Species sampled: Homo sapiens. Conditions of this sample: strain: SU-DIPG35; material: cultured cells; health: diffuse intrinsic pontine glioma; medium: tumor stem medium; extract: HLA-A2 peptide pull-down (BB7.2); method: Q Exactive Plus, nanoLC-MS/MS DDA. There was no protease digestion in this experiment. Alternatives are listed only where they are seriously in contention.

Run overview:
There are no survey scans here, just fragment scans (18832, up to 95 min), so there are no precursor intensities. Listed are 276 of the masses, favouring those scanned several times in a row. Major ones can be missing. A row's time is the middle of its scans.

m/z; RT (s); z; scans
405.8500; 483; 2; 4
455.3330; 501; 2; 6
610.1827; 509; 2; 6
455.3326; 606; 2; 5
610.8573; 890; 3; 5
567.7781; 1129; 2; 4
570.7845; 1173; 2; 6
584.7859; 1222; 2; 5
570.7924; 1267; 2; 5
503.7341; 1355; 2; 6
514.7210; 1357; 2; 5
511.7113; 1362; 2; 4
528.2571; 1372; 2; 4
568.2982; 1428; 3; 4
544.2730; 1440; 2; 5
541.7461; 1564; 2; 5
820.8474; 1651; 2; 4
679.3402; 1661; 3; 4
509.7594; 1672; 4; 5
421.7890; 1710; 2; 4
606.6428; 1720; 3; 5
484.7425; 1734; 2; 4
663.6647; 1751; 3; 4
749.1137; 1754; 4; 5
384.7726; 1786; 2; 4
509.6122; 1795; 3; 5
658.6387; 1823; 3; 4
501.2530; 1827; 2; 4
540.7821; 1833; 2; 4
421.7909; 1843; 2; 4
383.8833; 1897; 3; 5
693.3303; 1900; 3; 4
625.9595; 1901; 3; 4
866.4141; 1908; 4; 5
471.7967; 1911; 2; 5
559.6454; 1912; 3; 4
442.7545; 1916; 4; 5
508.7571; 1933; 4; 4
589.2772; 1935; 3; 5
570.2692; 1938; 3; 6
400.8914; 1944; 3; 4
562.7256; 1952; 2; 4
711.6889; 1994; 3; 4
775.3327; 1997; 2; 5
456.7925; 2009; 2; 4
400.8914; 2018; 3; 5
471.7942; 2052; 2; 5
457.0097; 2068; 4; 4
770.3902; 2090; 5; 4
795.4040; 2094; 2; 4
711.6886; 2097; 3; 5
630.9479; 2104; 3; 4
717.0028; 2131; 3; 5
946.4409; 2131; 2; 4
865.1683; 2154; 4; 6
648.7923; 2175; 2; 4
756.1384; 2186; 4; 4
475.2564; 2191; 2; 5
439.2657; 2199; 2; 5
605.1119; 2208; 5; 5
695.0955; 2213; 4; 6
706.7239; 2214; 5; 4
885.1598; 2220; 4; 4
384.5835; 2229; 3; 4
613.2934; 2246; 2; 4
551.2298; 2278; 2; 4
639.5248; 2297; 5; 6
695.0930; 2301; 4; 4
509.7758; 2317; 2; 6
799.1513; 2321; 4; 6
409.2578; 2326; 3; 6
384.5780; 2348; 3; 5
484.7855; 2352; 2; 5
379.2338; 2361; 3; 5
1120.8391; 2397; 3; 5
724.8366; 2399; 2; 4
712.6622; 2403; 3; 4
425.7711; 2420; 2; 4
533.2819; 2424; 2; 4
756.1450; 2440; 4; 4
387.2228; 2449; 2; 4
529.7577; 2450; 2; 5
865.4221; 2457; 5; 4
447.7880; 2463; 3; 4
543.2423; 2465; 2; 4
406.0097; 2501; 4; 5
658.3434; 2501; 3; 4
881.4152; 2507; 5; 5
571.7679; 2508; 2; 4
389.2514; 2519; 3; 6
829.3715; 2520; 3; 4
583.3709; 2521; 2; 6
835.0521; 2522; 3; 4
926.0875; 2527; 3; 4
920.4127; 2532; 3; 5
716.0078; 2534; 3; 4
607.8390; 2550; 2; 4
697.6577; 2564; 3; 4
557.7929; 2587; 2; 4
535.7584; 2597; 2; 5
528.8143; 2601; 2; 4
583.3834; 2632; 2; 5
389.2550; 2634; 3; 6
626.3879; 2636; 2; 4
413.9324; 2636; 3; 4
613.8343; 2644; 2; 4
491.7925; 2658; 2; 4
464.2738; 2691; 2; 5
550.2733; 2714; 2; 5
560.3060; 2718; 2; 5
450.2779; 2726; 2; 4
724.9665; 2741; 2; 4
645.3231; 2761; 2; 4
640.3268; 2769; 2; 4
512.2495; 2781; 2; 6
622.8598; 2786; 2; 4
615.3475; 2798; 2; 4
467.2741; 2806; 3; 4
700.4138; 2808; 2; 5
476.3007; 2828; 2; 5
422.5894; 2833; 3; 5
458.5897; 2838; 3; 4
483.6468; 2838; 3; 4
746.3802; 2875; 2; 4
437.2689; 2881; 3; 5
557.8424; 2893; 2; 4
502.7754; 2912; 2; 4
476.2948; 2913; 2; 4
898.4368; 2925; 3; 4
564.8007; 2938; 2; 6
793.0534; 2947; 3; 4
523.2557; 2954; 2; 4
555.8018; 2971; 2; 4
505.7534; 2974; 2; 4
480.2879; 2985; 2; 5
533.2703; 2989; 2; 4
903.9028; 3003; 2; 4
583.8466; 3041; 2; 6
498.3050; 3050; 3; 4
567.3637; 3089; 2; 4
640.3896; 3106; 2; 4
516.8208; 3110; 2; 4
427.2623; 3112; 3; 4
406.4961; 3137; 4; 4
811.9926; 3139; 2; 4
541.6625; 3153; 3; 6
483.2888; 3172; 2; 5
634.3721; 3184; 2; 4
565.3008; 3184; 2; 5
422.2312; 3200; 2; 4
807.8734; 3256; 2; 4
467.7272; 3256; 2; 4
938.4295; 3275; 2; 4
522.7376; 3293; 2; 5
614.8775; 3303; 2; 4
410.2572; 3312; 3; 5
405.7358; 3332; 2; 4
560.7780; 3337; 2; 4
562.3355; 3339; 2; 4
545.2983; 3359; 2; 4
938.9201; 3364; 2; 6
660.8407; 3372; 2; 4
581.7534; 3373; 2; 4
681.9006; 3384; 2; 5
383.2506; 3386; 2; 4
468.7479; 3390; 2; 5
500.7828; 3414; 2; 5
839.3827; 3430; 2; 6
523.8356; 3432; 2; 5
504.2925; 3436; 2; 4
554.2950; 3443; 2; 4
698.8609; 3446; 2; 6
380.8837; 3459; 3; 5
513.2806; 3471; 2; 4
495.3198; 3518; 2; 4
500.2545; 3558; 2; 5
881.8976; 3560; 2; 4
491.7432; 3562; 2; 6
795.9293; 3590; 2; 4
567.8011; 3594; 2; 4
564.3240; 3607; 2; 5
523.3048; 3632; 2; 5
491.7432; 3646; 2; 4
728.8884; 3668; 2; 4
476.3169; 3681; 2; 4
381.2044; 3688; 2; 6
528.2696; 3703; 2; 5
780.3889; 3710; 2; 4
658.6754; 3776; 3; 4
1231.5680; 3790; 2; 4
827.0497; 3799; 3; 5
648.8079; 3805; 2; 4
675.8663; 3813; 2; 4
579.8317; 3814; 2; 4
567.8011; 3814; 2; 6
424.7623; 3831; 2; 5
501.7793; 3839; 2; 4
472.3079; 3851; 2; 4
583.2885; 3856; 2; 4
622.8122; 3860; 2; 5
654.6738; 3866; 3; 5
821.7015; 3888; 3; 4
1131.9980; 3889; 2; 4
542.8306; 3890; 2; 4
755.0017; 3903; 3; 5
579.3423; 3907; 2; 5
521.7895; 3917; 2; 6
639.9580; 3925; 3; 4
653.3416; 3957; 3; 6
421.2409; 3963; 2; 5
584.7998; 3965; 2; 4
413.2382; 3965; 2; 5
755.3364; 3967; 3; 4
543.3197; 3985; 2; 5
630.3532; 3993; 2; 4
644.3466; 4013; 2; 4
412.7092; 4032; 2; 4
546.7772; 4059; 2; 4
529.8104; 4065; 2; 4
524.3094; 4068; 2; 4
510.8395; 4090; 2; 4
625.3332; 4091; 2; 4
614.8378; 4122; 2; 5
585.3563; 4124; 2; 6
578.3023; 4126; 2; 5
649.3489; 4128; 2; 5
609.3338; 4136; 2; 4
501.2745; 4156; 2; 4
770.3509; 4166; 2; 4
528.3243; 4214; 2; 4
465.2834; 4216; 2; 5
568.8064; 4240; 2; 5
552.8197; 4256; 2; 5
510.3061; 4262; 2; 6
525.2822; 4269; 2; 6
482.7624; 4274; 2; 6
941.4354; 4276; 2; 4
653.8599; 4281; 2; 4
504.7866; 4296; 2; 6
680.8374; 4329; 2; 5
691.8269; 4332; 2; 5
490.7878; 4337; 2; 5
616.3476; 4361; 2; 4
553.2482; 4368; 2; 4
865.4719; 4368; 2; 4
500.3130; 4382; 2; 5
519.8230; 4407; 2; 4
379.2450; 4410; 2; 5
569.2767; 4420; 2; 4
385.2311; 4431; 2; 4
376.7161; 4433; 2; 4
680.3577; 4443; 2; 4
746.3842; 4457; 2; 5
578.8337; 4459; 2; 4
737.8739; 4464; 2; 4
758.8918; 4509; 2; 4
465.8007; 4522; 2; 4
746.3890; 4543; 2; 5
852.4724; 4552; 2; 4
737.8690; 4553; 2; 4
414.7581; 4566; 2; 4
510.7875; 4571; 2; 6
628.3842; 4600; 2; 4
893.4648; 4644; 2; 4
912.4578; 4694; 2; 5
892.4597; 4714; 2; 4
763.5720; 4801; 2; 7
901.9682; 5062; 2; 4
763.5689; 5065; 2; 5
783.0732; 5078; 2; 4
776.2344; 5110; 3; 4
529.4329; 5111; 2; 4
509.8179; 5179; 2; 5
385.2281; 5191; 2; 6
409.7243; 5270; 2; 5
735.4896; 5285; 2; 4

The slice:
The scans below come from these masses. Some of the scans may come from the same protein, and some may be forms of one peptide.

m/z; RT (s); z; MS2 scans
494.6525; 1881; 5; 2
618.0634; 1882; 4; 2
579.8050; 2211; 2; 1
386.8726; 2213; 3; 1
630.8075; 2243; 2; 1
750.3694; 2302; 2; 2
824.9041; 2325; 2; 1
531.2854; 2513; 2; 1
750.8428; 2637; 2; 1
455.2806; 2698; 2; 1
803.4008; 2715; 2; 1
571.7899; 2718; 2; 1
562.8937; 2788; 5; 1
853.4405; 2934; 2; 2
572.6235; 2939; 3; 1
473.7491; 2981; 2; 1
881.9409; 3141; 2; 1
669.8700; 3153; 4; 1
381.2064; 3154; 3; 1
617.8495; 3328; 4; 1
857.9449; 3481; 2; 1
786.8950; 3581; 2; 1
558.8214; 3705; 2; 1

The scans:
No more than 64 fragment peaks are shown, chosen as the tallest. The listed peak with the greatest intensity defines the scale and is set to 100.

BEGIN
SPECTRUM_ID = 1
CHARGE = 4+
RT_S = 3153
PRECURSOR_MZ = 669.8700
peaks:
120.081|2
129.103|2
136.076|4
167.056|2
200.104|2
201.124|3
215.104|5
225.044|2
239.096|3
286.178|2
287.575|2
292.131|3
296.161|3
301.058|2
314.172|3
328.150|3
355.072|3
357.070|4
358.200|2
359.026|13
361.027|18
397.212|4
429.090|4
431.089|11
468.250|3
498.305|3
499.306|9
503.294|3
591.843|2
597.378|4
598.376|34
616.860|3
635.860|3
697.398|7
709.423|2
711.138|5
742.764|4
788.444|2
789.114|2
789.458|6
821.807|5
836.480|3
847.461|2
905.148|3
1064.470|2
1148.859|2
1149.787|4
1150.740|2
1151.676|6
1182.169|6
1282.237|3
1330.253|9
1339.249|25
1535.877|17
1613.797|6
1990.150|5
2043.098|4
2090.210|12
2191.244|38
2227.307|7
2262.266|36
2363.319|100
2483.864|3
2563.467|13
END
Putative IDs:
  (+42.01)-ATVTATTKVPEIRDVTRIERIGAH 90%
Identified fragments: 201.124: int. TV, 215.104: b2, 286.178: a3, 296.161: b3-H2O, 314.172: b3, 397.212: y4, 468.250: b5-H2O, 697.398: y18+++, 788.444: y21+++, 1151.676: y10, 1182.169: y21++, 1282.237: y23++, 1535.877: y13, 2090.210: y18, 2191.244: y19, 2262.266: y20, 2363.319: y21, 2563.467: y23

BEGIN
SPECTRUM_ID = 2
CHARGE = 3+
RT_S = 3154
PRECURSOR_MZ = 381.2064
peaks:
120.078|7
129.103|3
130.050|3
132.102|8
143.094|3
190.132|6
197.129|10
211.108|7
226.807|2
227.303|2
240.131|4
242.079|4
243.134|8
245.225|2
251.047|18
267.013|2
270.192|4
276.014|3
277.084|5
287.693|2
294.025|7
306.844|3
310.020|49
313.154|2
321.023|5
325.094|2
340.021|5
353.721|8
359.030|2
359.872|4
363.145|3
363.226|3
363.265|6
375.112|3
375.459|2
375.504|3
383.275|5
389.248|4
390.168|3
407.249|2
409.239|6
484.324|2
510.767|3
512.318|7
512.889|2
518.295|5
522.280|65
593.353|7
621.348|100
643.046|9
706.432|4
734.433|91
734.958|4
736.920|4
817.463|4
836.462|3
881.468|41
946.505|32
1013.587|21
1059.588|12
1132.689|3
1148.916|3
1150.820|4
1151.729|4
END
Putative IDs:
  RLHDVLM(+15.99)EL 99%
Identified fragments: 132.102: y1, 243.134: y2-H2O, 270.192: b2, 277.084: int. M(+15.99)E, 359.872: precursor-CH4SO+++, 390.168: y3-H2O, 407.249: b3, 522.280: b4, 593.353: a5, 621.348: b5, 734.433: b6, 881.468: b7

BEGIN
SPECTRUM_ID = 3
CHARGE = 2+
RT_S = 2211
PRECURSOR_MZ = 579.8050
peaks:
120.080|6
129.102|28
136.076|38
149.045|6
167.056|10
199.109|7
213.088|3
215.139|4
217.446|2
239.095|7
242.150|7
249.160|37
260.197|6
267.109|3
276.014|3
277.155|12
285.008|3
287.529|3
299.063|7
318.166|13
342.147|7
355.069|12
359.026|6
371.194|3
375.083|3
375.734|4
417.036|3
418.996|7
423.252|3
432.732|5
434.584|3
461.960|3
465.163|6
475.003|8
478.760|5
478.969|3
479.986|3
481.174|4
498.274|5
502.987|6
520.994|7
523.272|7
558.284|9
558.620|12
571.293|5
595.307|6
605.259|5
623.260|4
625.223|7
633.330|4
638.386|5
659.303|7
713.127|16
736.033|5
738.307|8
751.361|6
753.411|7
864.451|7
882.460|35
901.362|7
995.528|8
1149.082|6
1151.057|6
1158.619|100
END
Putative IDs:
  YLEDKSYKL 99%
Identified fragments: 136.076: immonium Y, 249.160: a2, 260.197: y2, 277.155: b2, 423.252: y3, 432.732: y7-H2O++, 498.274: y8++, 571.293: precursor-NH3++, 638.386: y5, 753.411: y6, 864.451: y7-H2O, 882.460: y7, 995.528: y8

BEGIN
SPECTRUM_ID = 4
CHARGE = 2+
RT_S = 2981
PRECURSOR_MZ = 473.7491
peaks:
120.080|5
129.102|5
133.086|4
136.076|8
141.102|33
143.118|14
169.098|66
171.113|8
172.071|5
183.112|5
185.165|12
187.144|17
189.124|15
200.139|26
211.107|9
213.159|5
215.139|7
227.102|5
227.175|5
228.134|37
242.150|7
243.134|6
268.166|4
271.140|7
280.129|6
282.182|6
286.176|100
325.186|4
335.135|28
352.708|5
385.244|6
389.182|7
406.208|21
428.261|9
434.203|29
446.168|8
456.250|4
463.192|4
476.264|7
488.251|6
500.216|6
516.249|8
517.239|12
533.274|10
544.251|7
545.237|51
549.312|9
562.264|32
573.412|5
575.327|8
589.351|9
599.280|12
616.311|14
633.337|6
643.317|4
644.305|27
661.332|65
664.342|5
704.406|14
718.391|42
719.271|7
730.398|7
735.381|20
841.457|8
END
Putative IDs:
  VQYGNVPAV 99%
Identified fragments: 136.076: immonium Y, 141.102: int. PA-CO, 169.098: int. PA, 171.113: y2-H2O, 172.071: int. GN, 189.124: y2, 200.139: a2, 211.107: b2-NH3, 228.134: b2, 268.166: y3-H2O, 271.140: int. GNV, 286.176: y3, 335.135: int. YGN, 385.244: y4, 434.203: int. YGNV, 463.192: int. QYGN, 544.251: b5-H2O, 545.237: b5-NH3, 562.264: b5, 633.337: a6, 643.317: b6-H2O, 644.305: b6-NH3, 661.332: b6

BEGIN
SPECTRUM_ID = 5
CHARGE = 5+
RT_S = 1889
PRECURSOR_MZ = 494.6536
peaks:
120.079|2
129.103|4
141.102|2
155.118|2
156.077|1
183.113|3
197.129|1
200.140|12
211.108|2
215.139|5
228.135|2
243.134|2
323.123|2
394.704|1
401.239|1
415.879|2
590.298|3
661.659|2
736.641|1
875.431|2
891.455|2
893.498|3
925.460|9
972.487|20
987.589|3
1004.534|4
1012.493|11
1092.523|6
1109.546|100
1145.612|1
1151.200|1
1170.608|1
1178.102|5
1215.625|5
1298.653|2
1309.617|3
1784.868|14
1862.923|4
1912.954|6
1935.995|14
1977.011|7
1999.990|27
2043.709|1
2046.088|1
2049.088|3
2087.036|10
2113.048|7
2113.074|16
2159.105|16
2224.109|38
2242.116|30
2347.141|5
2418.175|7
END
Putative IDs:
  NLELSKFRM(+15.99)PQPSSGRESPRH 99%
Identified fragments: 120.079: immonium F, 156.077: y1, 200.140: a2, 211.108: b2-NH3, 215.139: int. LE-CO, 228.135: b2, 243.134: int. LE, 925.460: y8, 1012.493: y9, 1092.523: y10-NH3, 1109.546: y10, 1178.102: y20++, 1215.625: b10-NH3, 1784.868: y15, 1912.954: y16, 1935.995: y17-CH4SO, 1999.990: y17, 2049.088: y18-CH4SO, 2113.074: y18, 2224.109: y19-H2O, 2242.116: y19

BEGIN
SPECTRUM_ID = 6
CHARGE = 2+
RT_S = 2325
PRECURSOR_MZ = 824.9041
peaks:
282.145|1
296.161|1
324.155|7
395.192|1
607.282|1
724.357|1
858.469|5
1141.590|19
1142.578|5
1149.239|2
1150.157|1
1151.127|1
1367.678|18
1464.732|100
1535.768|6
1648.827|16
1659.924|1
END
Putative IDs:
  (+42.01)-AAPPEPGEPEERKSL 90%
Identified fragments: 282.145: b3, 324.155: int. PPE, 395.192: int. APPE, 724.357: y13-NH3++, 858.469: y7, 1141.590: y10, 1367.678: y12, 1464.732: y13, 1535.768: y14, 1648.827: precursor

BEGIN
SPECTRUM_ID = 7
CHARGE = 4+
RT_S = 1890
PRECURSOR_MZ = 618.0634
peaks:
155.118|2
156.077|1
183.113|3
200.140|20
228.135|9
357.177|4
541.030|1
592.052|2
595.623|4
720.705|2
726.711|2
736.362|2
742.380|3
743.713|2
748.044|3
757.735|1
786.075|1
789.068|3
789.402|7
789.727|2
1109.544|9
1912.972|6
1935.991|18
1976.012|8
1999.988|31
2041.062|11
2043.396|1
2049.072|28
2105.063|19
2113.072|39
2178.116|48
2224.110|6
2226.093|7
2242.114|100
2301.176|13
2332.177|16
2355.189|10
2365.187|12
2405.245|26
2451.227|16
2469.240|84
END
Same neutral mass as scan 5, in a different charge state and at about the same time. The peaks in common include scan 5's b2, y1, y10, y16, y17, y18 and y19.
Putative IDs:
  NLELSKFRM(+15.99)PQPSSGRESPRH 90%
Identified fragments: 156.077: y1, 200.140: a2, 228.135: b2, 357.177: b3, 595.623: y15+++, 748.044: y19+++, 1109.544: y10, 1912.972: y16, 1935.991: y17-CH4SO, 1999.988: y17, 2049.072: y18-CH4SO, 2113.072: y18, 2178.116: y19-CH4SO, 2224.110: y19-H2O, 2242.114: y19, 2355.189: y20, 2469.240: precursor

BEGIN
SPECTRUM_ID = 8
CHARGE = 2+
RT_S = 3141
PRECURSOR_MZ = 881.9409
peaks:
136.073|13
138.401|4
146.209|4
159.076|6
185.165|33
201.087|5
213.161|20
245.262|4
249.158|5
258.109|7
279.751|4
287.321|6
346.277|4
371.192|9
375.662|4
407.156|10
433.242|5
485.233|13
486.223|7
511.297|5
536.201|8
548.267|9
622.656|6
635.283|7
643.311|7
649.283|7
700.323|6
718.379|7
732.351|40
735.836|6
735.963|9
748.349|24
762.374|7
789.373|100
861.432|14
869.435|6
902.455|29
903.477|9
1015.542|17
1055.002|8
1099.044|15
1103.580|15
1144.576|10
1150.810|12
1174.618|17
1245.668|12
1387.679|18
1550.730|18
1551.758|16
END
Putative IDs:
  LVYDQELLGPSDKSQA 99%
Identified fragments: 136.073: immonium Y, 185.165: a2, 201.087: y2-NH3, 213.161: b2, 258.109: int. QE, 371.192: int. QEL, 407.156: int. YDQ, 433.242: y4, 536.201: int. YDQE, 548.267: y5, 732.351: y7, 748.349: b6, 789.373: y8, 861.432: b7, 902.455: y9, 1015.542: y10, 1144.576: y11, 1387.679: y13, 1550.730: y14

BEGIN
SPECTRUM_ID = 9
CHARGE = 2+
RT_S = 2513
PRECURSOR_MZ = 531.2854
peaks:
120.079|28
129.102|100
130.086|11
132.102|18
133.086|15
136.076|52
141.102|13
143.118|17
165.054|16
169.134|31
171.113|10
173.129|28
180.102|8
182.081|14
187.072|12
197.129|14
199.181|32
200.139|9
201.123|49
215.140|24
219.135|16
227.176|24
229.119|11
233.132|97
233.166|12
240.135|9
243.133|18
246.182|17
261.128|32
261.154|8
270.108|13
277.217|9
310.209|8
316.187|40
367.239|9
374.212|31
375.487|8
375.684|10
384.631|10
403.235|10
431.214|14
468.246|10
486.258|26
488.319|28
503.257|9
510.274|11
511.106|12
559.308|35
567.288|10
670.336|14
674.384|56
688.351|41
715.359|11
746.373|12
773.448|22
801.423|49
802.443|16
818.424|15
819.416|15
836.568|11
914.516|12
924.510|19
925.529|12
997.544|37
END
Putative IDs:
  M(+15.99)LIEKDPSL 99%
Identified fragments: 132.102: y1, 197.129: b2-CH4SO, 201.123: y2-H2O, 219.135: y2, 233.132: a2, 261.128: b2, 316.187: y3, 374.212: b3, 431.214: y4, 486.258: int. IEKD, 503.257: b4, 559.308: y5, 670.336: y6-H2O, 688.351: y6, 746.373: b6, 801.423: y7, 914.516: y8

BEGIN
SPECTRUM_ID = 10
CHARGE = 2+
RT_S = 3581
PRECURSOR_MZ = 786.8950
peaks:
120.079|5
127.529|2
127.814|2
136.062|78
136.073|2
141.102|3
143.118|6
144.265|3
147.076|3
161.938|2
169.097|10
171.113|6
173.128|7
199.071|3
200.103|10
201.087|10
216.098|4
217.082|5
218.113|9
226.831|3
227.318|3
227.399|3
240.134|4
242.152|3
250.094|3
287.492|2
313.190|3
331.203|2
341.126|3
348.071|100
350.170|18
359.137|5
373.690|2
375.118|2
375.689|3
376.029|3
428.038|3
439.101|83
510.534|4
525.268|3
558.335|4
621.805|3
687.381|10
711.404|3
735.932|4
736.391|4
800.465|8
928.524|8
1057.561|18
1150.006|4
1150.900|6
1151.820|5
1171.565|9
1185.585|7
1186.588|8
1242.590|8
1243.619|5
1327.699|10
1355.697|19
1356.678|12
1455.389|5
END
Putative IDs:
  GLSEEEQLERALQA 99%
Identified fragments: 143.118: a2, 171.113: b2, 200.103: y2-H2O, 201.087: y2-NH3, 218.113: y2, 240.134: b3-H2O, 313.190: y3-H2O, 331.203: y3, 558.335: y5, 621.805: b11++, 687.381: y6, 800.465: y7, 928.524: y8, 1057.561: y9, 1171.565: b10, 1186.588: y10, 1242.590: b11, 1355.697: b12

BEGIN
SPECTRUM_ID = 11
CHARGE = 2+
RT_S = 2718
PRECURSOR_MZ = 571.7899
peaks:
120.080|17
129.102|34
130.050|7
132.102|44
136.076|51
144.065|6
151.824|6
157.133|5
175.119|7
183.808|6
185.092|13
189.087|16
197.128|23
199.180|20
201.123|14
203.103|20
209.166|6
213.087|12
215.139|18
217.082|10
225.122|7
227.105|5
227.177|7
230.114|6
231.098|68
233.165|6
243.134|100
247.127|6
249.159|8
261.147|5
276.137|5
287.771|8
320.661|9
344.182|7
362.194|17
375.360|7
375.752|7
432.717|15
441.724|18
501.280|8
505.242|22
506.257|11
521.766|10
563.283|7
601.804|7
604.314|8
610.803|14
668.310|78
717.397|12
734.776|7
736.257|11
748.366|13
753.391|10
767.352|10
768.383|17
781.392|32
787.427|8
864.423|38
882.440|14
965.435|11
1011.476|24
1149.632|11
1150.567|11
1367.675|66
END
Putative IDs:
  KM(+15.99)TQYITEL 99%
Identified fragments: 132.102: y1, 136.076: immonium Y, 197.128: int. IT-H2O, 203.103: int. TE-CO, 213.087: int. TE-H2O, 215.139: int. IT, 230.114: int. TQ, 231.098: int. TE, 243.134: y2-H2O, 261.147: y2, 276.137: b2, 344.182: y3-H2O, 362.194: y3, 432.717: b7-H2O++, 441.724: b7++, 505.242: b4, 563.283: precursor-NH3++, 604.314: b5-CH4SO, 668.310: b5, 717.397: b6-CH4SO, 781.392: b6, 864.423: b7-H2O, 882.440: b7, 1011.476: b8

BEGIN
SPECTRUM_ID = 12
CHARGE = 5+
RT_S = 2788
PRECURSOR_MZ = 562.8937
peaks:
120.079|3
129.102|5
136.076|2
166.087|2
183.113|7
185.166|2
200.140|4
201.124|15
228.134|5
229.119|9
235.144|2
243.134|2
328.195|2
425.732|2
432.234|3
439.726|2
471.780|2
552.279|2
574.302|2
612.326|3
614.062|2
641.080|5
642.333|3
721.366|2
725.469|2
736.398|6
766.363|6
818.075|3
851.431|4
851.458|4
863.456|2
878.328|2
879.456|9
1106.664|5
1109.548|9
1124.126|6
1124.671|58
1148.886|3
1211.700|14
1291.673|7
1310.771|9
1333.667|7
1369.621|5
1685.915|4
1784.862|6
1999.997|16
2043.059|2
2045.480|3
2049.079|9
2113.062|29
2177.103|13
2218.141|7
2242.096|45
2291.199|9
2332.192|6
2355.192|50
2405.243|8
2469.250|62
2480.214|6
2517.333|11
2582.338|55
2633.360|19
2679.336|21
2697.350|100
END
Against scan 5, this peptide measures about 341.20 Da heavier. Recurring here: scan 5's y10, y15, y17, y18 and y19.
Putative IDs:
  LDLNLELSKFRM(+15.99)PQPSSGRESPRH 90%
Identified fragments: 120.079: immonium F, 200.140: int. LN-CO, 201.124: a2, 228.134: int. LN, 229.119: b2, 243.134: int. LE, 851.458: b14++, 1109.548: y10, 1291.673: y22++, 1784.862: y15, 1999.997: y17, 2049.079: y18-CH4SO, 2113.062: y18, 2242.096: y19, 2291.199: y20-CH4SO, 2355.192: y20, 2405.243: y21-CH4SO, 2469.250: y21, 2582.338: y22, 2633.360: y23-CH4SO, 2679.336: y23-H2O, 2697.350: y23

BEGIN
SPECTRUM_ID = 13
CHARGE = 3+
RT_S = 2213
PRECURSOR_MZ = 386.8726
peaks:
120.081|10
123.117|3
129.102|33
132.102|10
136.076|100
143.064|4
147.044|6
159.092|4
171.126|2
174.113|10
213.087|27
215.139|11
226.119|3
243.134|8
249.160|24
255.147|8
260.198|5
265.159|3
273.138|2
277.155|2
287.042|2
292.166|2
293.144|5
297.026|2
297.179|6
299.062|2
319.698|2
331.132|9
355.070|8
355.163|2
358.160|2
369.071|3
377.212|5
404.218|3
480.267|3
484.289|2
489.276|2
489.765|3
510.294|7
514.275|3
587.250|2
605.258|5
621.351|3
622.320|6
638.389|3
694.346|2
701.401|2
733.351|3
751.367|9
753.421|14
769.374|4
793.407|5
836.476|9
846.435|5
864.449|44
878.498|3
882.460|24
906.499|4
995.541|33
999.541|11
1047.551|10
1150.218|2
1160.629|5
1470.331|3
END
Same neutral mass as scan 3, in a different charge state and at about the same time. The peaks in common include scan 3's b2, y2, y5, y6, y7 and y8.
Putative IDs:
  YLEDKSYKL 99%
Identified fragments: 132.102: y1, 136.076: immonium Y, 215.139: int. LE-CO, 243.134: int. LE, 249.160: a2, 260.198: y2, 277.155: b2, 292.166: int. YK, 319.698: y5++, 358.160: int. LED, 377.212: y6++, 489.765: y8-NH3++, 510.294: y4, 638.389: y5, 753.421: y6, 864.449: y7-H2O, 882.460: y7, 995.541: y8
Likely co-fragmented peptide: IVRDHWVHV (3+), giving 255.147: y2, 484.289: b4, 621.351: b5, 906.499: b7, 1047.551: y8

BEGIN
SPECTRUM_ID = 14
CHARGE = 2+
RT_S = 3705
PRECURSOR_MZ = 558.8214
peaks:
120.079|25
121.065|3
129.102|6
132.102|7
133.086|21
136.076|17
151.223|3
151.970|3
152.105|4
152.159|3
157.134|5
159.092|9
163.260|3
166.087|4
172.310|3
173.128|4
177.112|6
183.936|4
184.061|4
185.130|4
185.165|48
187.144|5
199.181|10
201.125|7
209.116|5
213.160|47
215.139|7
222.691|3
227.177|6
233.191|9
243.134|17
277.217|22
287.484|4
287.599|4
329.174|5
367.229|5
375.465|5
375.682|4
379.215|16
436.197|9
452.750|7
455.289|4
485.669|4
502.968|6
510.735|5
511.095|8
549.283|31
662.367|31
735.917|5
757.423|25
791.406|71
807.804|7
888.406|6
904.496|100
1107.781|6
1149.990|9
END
Putative IDs:
  IVIEIM(+15.99)NRL 99%
Identified fragments: 132.102: y1, 185.165: a2, 213.160: b2, 215.139: int. IE-CO, 243.134: int. IE, 452.750: y7++, 455.289: b4, 549.283: y4, 662.367: y5, 791.406: y6, 904.496: y7

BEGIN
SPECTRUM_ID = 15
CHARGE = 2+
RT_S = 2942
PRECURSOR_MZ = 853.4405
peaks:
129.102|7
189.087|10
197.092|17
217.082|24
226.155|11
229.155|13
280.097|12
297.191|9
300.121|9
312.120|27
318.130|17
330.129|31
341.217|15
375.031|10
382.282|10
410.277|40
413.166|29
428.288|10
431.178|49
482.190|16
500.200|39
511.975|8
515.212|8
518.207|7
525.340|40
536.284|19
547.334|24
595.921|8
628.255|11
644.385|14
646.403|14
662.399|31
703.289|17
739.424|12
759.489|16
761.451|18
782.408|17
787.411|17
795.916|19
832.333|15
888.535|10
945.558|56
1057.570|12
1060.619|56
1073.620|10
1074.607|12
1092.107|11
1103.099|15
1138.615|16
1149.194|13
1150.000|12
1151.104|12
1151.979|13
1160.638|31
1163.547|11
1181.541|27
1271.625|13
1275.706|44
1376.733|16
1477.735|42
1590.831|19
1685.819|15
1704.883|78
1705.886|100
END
Putative IDs:
  (+42.01)-ATDTSQGELVHPKALP 99%
Identified fragments: 189.087: int. TS, 197.092: b2-H2O, 217.082: int. TD, 226.155: int. PK, 229.155: y2, 297.191: int. PKA, 300.121: int. TDT-H2O, 312.120: b3-H2O, 318.130: int. TDT, 330.129: b3, 410.277: y4-H2O, 413.166: b4-H2O, 428.288: y4, 431.178: b4, 500.200: b5-H2O, 518.207: b5, 525.340: y5, 628.255: b6-H2O, 662.399: y6, 703.289: b7, 795.916: b15++, 832.333: b8, 1060.619: y10, 1163.547: b11-H2O, 1181.541: b11, 1275.706: y12, 1477.735: b14, 1590.831: b15, 1705.886: precursor

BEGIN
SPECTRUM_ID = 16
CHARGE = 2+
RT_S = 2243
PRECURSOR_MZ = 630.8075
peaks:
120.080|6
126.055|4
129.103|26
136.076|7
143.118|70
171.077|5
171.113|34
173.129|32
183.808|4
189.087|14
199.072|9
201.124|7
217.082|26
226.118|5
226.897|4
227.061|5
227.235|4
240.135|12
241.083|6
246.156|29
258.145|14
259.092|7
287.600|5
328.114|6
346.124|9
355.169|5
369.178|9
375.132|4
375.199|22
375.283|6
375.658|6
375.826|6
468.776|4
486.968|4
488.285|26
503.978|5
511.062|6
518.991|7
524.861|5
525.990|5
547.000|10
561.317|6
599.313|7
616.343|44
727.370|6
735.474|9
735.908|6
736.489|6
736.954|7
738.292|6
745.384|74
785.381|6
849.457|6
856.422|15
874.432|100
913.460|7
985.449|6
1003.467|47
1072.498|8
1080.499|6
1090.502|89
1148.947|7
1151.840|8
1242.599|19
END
Relative to scan 10, the neutral mass is about 312.17 Da lighter. Shared peaks include scan 10's b2. Shifted by that mass: scan 10's y5 to 246.156 (y2 here), y6 to 375.199 (y3 here), y7 to 488.285 (y4 here), y8 to 616.343 (y5 here), y9 to 745.384 (y6 here).
Putative IDs:
  GLSEEEQLERA 99%
Identified fragments: 143.118: a2, 171.113: b2, 173.129: int. LS-CO, 189.087: int. SE-CO, 199.072: int. SE-H2O, 201.124: int. LS, 217.082: int. SE, 240.135: b3-H2O, 241.083: int. EE-H2O, 246.156: y2, 258.145: b3, 259.092: int. EE, 328.114: int. SEE-H2O, 346.124: int. SEE, 369.178: b4-H2O, 375.199: y3, 488.285: y4, 599.313: y5-NH3, 616.343: y5, 727.370: y6-H2O, 745.384: y6, 856.422: y7-H2O, 874.432: y7, 1003.467: y8, 1072.498: y9-H2O, 1090.502: y9

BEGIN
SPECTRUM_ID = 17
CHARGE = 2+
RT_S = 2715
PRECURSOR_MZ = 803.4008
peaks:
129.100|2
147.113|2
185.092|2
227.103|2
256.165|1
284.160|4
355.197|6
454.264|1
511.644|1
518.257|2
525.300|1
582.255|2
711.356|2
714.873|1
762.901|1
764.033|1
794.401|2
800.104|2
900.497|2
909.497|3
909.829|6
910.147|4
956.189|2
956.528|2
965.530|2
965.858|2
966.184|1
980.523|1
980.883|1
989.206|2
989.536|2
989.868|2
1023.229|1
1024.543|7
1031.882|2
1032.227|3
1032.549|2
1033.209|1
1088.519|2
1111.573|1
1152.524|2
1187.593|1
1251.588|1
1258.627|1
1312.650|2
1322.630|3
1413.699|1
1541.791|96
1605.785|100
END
Putative IDs:
  (+42.01)-AAVAVAVREDSGSGM(+15.99)K 90%
Identified fragments: 129.100: y1-H2O, 147.113: y1, 185.092: b2, 256.165: a3, 284.160: b3, 355.197: b4, 454.264: b5, 518.257: y6-CH4SO, 525.300: b6, 582.255: y6, 711.356: y14++, 794.401: precursor-H2O++, 1024.543: b10, 1111.573: b11, 1152.524: y11, 1187.593: y12-CH4SO, 1251.588: y12, 1312.650: b14, 1322.630: y13, 1605.785: precursor

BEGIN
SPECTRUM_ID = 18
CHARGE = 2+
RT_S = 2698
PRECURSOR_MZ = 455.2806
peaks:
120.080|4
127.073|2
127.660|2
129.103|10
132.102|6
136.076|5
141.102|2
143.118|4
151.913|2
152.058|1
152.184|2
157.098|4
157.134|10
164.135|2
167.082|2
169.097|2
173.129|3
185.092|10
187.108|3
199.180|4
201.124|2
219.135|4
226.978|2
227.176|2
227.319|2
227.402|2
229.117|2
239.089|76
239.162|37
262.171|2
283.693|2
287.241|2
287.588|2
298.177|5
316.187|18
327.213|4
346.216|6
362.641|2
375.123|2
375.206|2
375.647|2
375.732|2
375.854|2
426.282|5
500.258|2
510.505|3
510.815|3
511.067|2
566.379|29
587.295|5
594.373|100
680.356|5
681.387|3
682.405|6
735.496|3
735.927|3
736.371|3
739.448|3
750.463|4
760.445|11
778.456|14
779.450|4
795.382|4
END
Putative IDs:
  AVRVPAPSI 99%
Identified fragments: 132.102: y1, 143.118: a2, 201.124: y2-H2O, 219.135: y2, 262.171: b5++, 298.177: y3-H2O, 316.187: y3, 327.213: b3, 346.216: b7++, 426.282: b4, 566.379: a6, 594.373: b6, 739.448: y7, 750.463: a8, 760.445: b8-H2O, 778.456: b8

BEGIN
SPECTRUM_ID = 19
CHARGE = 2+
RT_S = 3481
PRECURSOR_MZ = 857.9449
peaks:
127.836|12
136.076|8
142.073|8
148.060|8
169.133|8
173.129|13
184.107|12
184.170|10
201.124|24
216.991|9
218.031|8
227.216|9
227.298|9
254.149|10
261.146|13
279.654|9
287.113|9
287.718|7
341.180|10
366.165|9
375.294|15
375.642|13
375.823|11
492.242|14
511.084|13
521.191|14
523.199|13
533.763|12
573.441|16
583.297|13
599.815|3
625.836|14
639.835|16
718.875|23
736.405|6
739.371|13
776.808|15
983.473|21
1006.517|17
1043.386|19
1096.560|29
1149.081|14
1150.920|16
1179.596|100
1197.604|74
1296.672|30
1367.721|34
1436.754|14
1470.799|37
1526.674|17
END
Putative IDs:
  IPRDVDETGITVASLE 90%
Identified fragments: 148.060: y1, 173.129: int. TV-CO, 201.124: int. TV, 261.146: y2, 492.242: b9++, 639.835: b12-H2O++, 718.875: b14-H2O++, 983.473: b9, 1096.560: b10, 1179.596: b11-H2O, 1197.604: b11, 1296.672: b12, 1367.721: b13, 1436.754: b14-H2O

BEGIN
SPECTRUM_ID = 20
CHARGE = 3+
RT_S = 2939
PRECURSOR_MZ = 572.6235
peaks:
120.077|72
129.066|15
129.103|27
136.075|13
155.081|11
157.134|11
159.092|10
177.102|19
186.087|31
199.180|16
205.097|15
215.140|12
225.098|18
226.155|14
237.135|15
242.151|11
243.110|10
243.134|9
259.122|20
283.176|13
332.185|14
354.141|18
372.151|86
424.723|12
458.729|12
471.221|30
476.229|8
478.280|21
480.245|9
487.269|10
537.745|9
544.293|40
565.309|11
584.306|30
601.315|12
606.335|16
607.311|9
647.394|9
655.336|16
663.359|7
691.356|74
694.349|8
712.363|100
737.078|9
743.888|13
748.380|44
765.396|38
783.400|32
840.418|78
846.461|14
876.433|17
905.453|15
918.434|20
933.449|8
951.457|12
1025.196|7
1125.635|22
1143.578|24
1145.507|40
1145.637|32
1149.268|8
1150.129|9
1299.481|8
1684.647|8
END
Putative IDs:
  GPKGFGFGQGAGALVHSE 99%
Identified fragments: 129.066: int. GA, 155.081: b2, 177.102: int. GF-CO, 186.087: int. GQ, 205.097: int. GF, 225.098: int. HS, 226.155: int. PK, 237.135: int. VH, 242.151: int. GAL, 243.110: int. GQG, 283.176: b3, 354.141: y3-H2O, 372.151: y3, 471.221: y4, 476.229: y10-NH3++, 487.269: b5, 544.293: b6, 584.306: y5, 655.336: y6, 663.359: a7, 691.356: b7, 694.349: y7-H2O, 712.363: y7, 748.380: b8, 765.396: y8-H2O, 783.400: y8, 840.418: y9, 876.433: b9, 933.449: b10, 951.457: y10-NH3

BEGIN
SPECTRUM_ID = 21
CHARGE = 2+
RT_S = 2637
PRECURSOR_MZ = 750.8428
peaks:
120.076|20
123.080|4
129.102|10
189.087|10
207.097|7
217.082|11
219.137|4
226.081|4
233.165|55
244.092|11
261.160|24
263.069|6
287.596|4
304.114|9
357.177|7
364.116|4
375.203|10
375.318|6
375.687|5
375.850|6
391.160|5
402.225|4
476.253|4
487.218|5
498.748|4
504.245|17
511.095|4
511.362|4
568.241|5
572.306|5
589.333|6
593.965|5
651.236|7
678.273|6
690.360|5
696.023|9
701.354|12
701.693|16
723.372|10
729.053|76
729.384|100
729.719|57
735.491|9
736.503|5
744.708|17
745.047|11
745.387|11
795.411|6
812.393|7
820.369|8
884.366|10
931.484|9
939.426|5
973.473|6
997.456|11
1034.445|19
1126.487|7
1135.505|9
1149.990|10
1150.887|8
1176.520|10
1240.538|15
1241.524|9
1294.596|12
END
Putative IDs:
  LFNELKGETM(+15.99)DTS 99%
Identified fragments: 189.087: y2-H2O, 207.097: y2, 233.165: a2, 261.160: b2, 304.114: y3-H2O, 357.177: int. NEL, 364.116: int. TM(+15.99)D, 375.203: b3, 391.160: int. FNE, 476.253: a4, 487.218: b4-NH3, 504.245: b4, 820.369: y8-CH4SO, 884.366: y8, 931.484: b8, 997.456: y9, 1126.487: y10, 1240.538: y11, 1294.596: b11

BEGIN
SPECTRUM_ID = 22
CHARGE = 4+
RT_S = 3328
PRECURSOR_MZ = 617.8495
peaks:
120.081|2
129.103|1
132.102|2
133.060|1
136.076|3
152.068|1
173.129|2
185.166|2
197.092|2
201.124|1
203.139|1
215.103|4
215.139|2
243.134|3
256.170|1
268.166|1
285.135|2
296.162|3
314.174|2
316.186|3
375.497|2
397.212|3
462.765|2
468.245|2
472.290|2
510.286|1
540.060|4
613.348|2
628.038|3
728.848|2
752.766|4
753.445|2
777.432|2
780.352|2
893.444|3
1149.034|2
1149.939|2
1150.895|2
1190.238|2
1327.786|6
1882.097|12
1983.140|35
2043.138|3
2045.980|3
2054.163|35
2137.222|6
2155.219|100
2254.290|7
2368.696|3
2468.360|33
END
Compared with scan 1, this peptide measures about 208.08 Da lighter. The peaks in common include scan 1's b2 and b3. Moved by the same mass, divided by the ion's charge: that scan's y13 to 1327.786 (y11 here), y18 to 1882.097 (y16 here), y18+++ to 628.038 (y16+++ here), y19 to 1983.140 (y17 here), y20 to 2054.163 (y18 here).
Putative IDs:
  (+42.01)-ATVTATTKVPEIRDVTRIERIG 90%
Identified fragments: 173.129: int. TV-CO, 197.092: b2-H2O, 201.124: int. TV, 215.103: b2, 215.139: int. EI-CO, 243.134: int. EI, 296.162: b3-H2O, 314.174: b3, 397.212: b4-H2O, 468.245: b5-H2O, 472.290: y8++, 613.348: precursor-H2O++++, 628.038: y16+++, 777.432: y13++, 1327.786: y11, 1882.097: y16, 1983.140: y17, 2054.163: y18, 2137.222: y19-H2O, 2155.219: y19, 2254.290: y20

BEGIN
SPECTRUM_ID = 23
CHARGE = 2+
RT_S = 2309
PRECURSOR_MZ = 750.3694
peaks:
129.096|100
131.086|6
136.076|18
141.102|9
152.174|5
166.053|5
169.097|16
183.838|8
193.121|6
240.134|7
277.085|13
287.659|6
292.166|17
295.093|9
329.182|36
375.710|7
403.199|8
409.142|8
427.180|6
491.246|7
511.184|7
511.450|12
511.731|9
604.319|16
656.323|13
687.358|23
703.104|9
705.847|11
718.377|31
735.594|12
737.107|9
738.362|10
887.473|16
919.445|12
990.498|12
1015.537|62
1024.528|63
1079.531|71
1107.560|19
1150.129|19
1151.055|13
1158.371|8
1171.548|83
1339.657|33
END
Putative IDs:
  (+42.01)-SYKPNLAAHM(+15.99)PAAA 99%
Identified fragments: 136.076: immonium Y, 141.102: int. PA-CO, 169.097: int. PA, 240.134: int. PAA, 292.166: int. YK, 329.182: y4, 403.199: b3-H2O, 427.180: int. AAHM(+15.99), 604.319: y12++, 705.847: b13++, 718.377: precursor-CH4SO++, 887.473: b8, 1015.537: y11-CH4SO, 1024.528: b9, 1079.531: y11, 1107.560: b10-CH4SO, 1171.548: b10, 1339.657: b12

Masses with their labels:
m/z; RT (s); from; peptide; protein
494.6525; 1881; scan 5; NLELSKFRM(+15.99)PQPSSGRESPRH; NDUFV3
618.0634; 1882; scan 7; NLELSKFRM(+15.99)PQPSSGRESPRH; NDUFV3
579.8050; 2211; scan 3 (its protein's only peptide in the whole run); YLEDKSYKL; ZDBF2 (rests on one peptide)
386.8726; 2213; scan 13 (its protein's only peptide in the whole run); YLEDKSYKL; ZDBF2 (rests on one peptide)
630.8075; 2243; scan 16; GLSEEEQLERA; RHBDD1
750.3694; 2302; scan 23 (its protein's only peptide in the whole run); (+42.01)-SYKPNLAAHM(+15.99)PAAA; CDK2AP1 (rests on one peptide)
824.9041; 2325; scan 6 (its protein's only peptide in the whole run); (+42.01)-AAPPEPGEPEERKSL; COX20 (rests on one peptide)
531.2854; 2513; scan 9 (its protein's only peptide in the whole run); M(+15.99)LIEKDPSL; PPHLN1 (rests on one peptide)
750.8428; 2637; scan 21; LFNELKGETM(+15.99)DTS; RUVBL2
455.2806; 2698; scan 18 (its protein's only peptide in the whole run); AVRVPAPSI; RFC3 (rests on one peptide)
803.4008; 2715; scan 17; (+42.01)-AAVAVAVREDSGSGM(+15.99)K; EIF2B4
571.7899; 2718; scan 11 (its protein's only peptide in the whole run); KM(+15.99)TQYITEL; ARNT2 (rests on one peptide)
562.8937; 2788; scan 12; LDLNLELSKFRM(+15.99)PQPSSGRESPRH; NDUFV3
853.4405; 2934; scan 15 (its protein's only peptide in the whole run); (+42.01)-ATDTSQGELVHPKALP; HP1BP3 (rests on one peptide)
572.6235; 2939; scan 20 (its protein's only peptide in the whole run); GPKGFGFGQGAGALVHSE; CSRP1 (rests on one peptide)
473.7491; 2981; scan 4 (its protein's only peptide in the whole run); VQYGNVPAV; ZNF462 (rests on one peptide)
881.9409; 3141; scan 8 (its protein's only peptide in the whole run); LVYDQELLGPSDKSQA; MICOS13 (rests on one peptide)
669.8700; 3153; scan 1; (+42.01)-ATVTATTKVPEIRDVTRIERIGAH; RUVBL2
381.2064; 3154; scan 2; RLHDVLM(+15.99)EL; UTRN
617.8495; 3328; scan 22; (+42.01)-ATVTATTKVPEIRDVTRIERIG; RUVBL2
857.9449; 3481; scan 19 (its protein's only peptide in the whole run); IPRDVDETGITVASLE; ZC3H15 (rests on one peptide)
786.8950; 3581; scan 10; GLSEEEQLERALQA; RHBDD1
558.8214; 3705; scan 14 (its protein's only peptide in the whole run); IVIEIM(+15.99)NRL; ANO10 (rests on one peptide)

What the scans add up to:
- Scans 1, 21 and 22: 3 peptides of RuvB-like 2 (RUVBL2, Q9Y230). These scans cover residues 2-25 and 451-463 of its 463 residues.
- Scans 5, 7 and 12: 2 peptides of NADH dehydrogenase [ubiquinone] flavoprotein 3, mitochondrial (NDUFV3, P56181). These scans cover residues 85-108 of its 108 residues.
- Scans 10 and 16: 2 peptides of Rhomboid-related protein 4 (RHBDD1, Q8TEB9). These scans cover residues 267-280 of its 315 residues.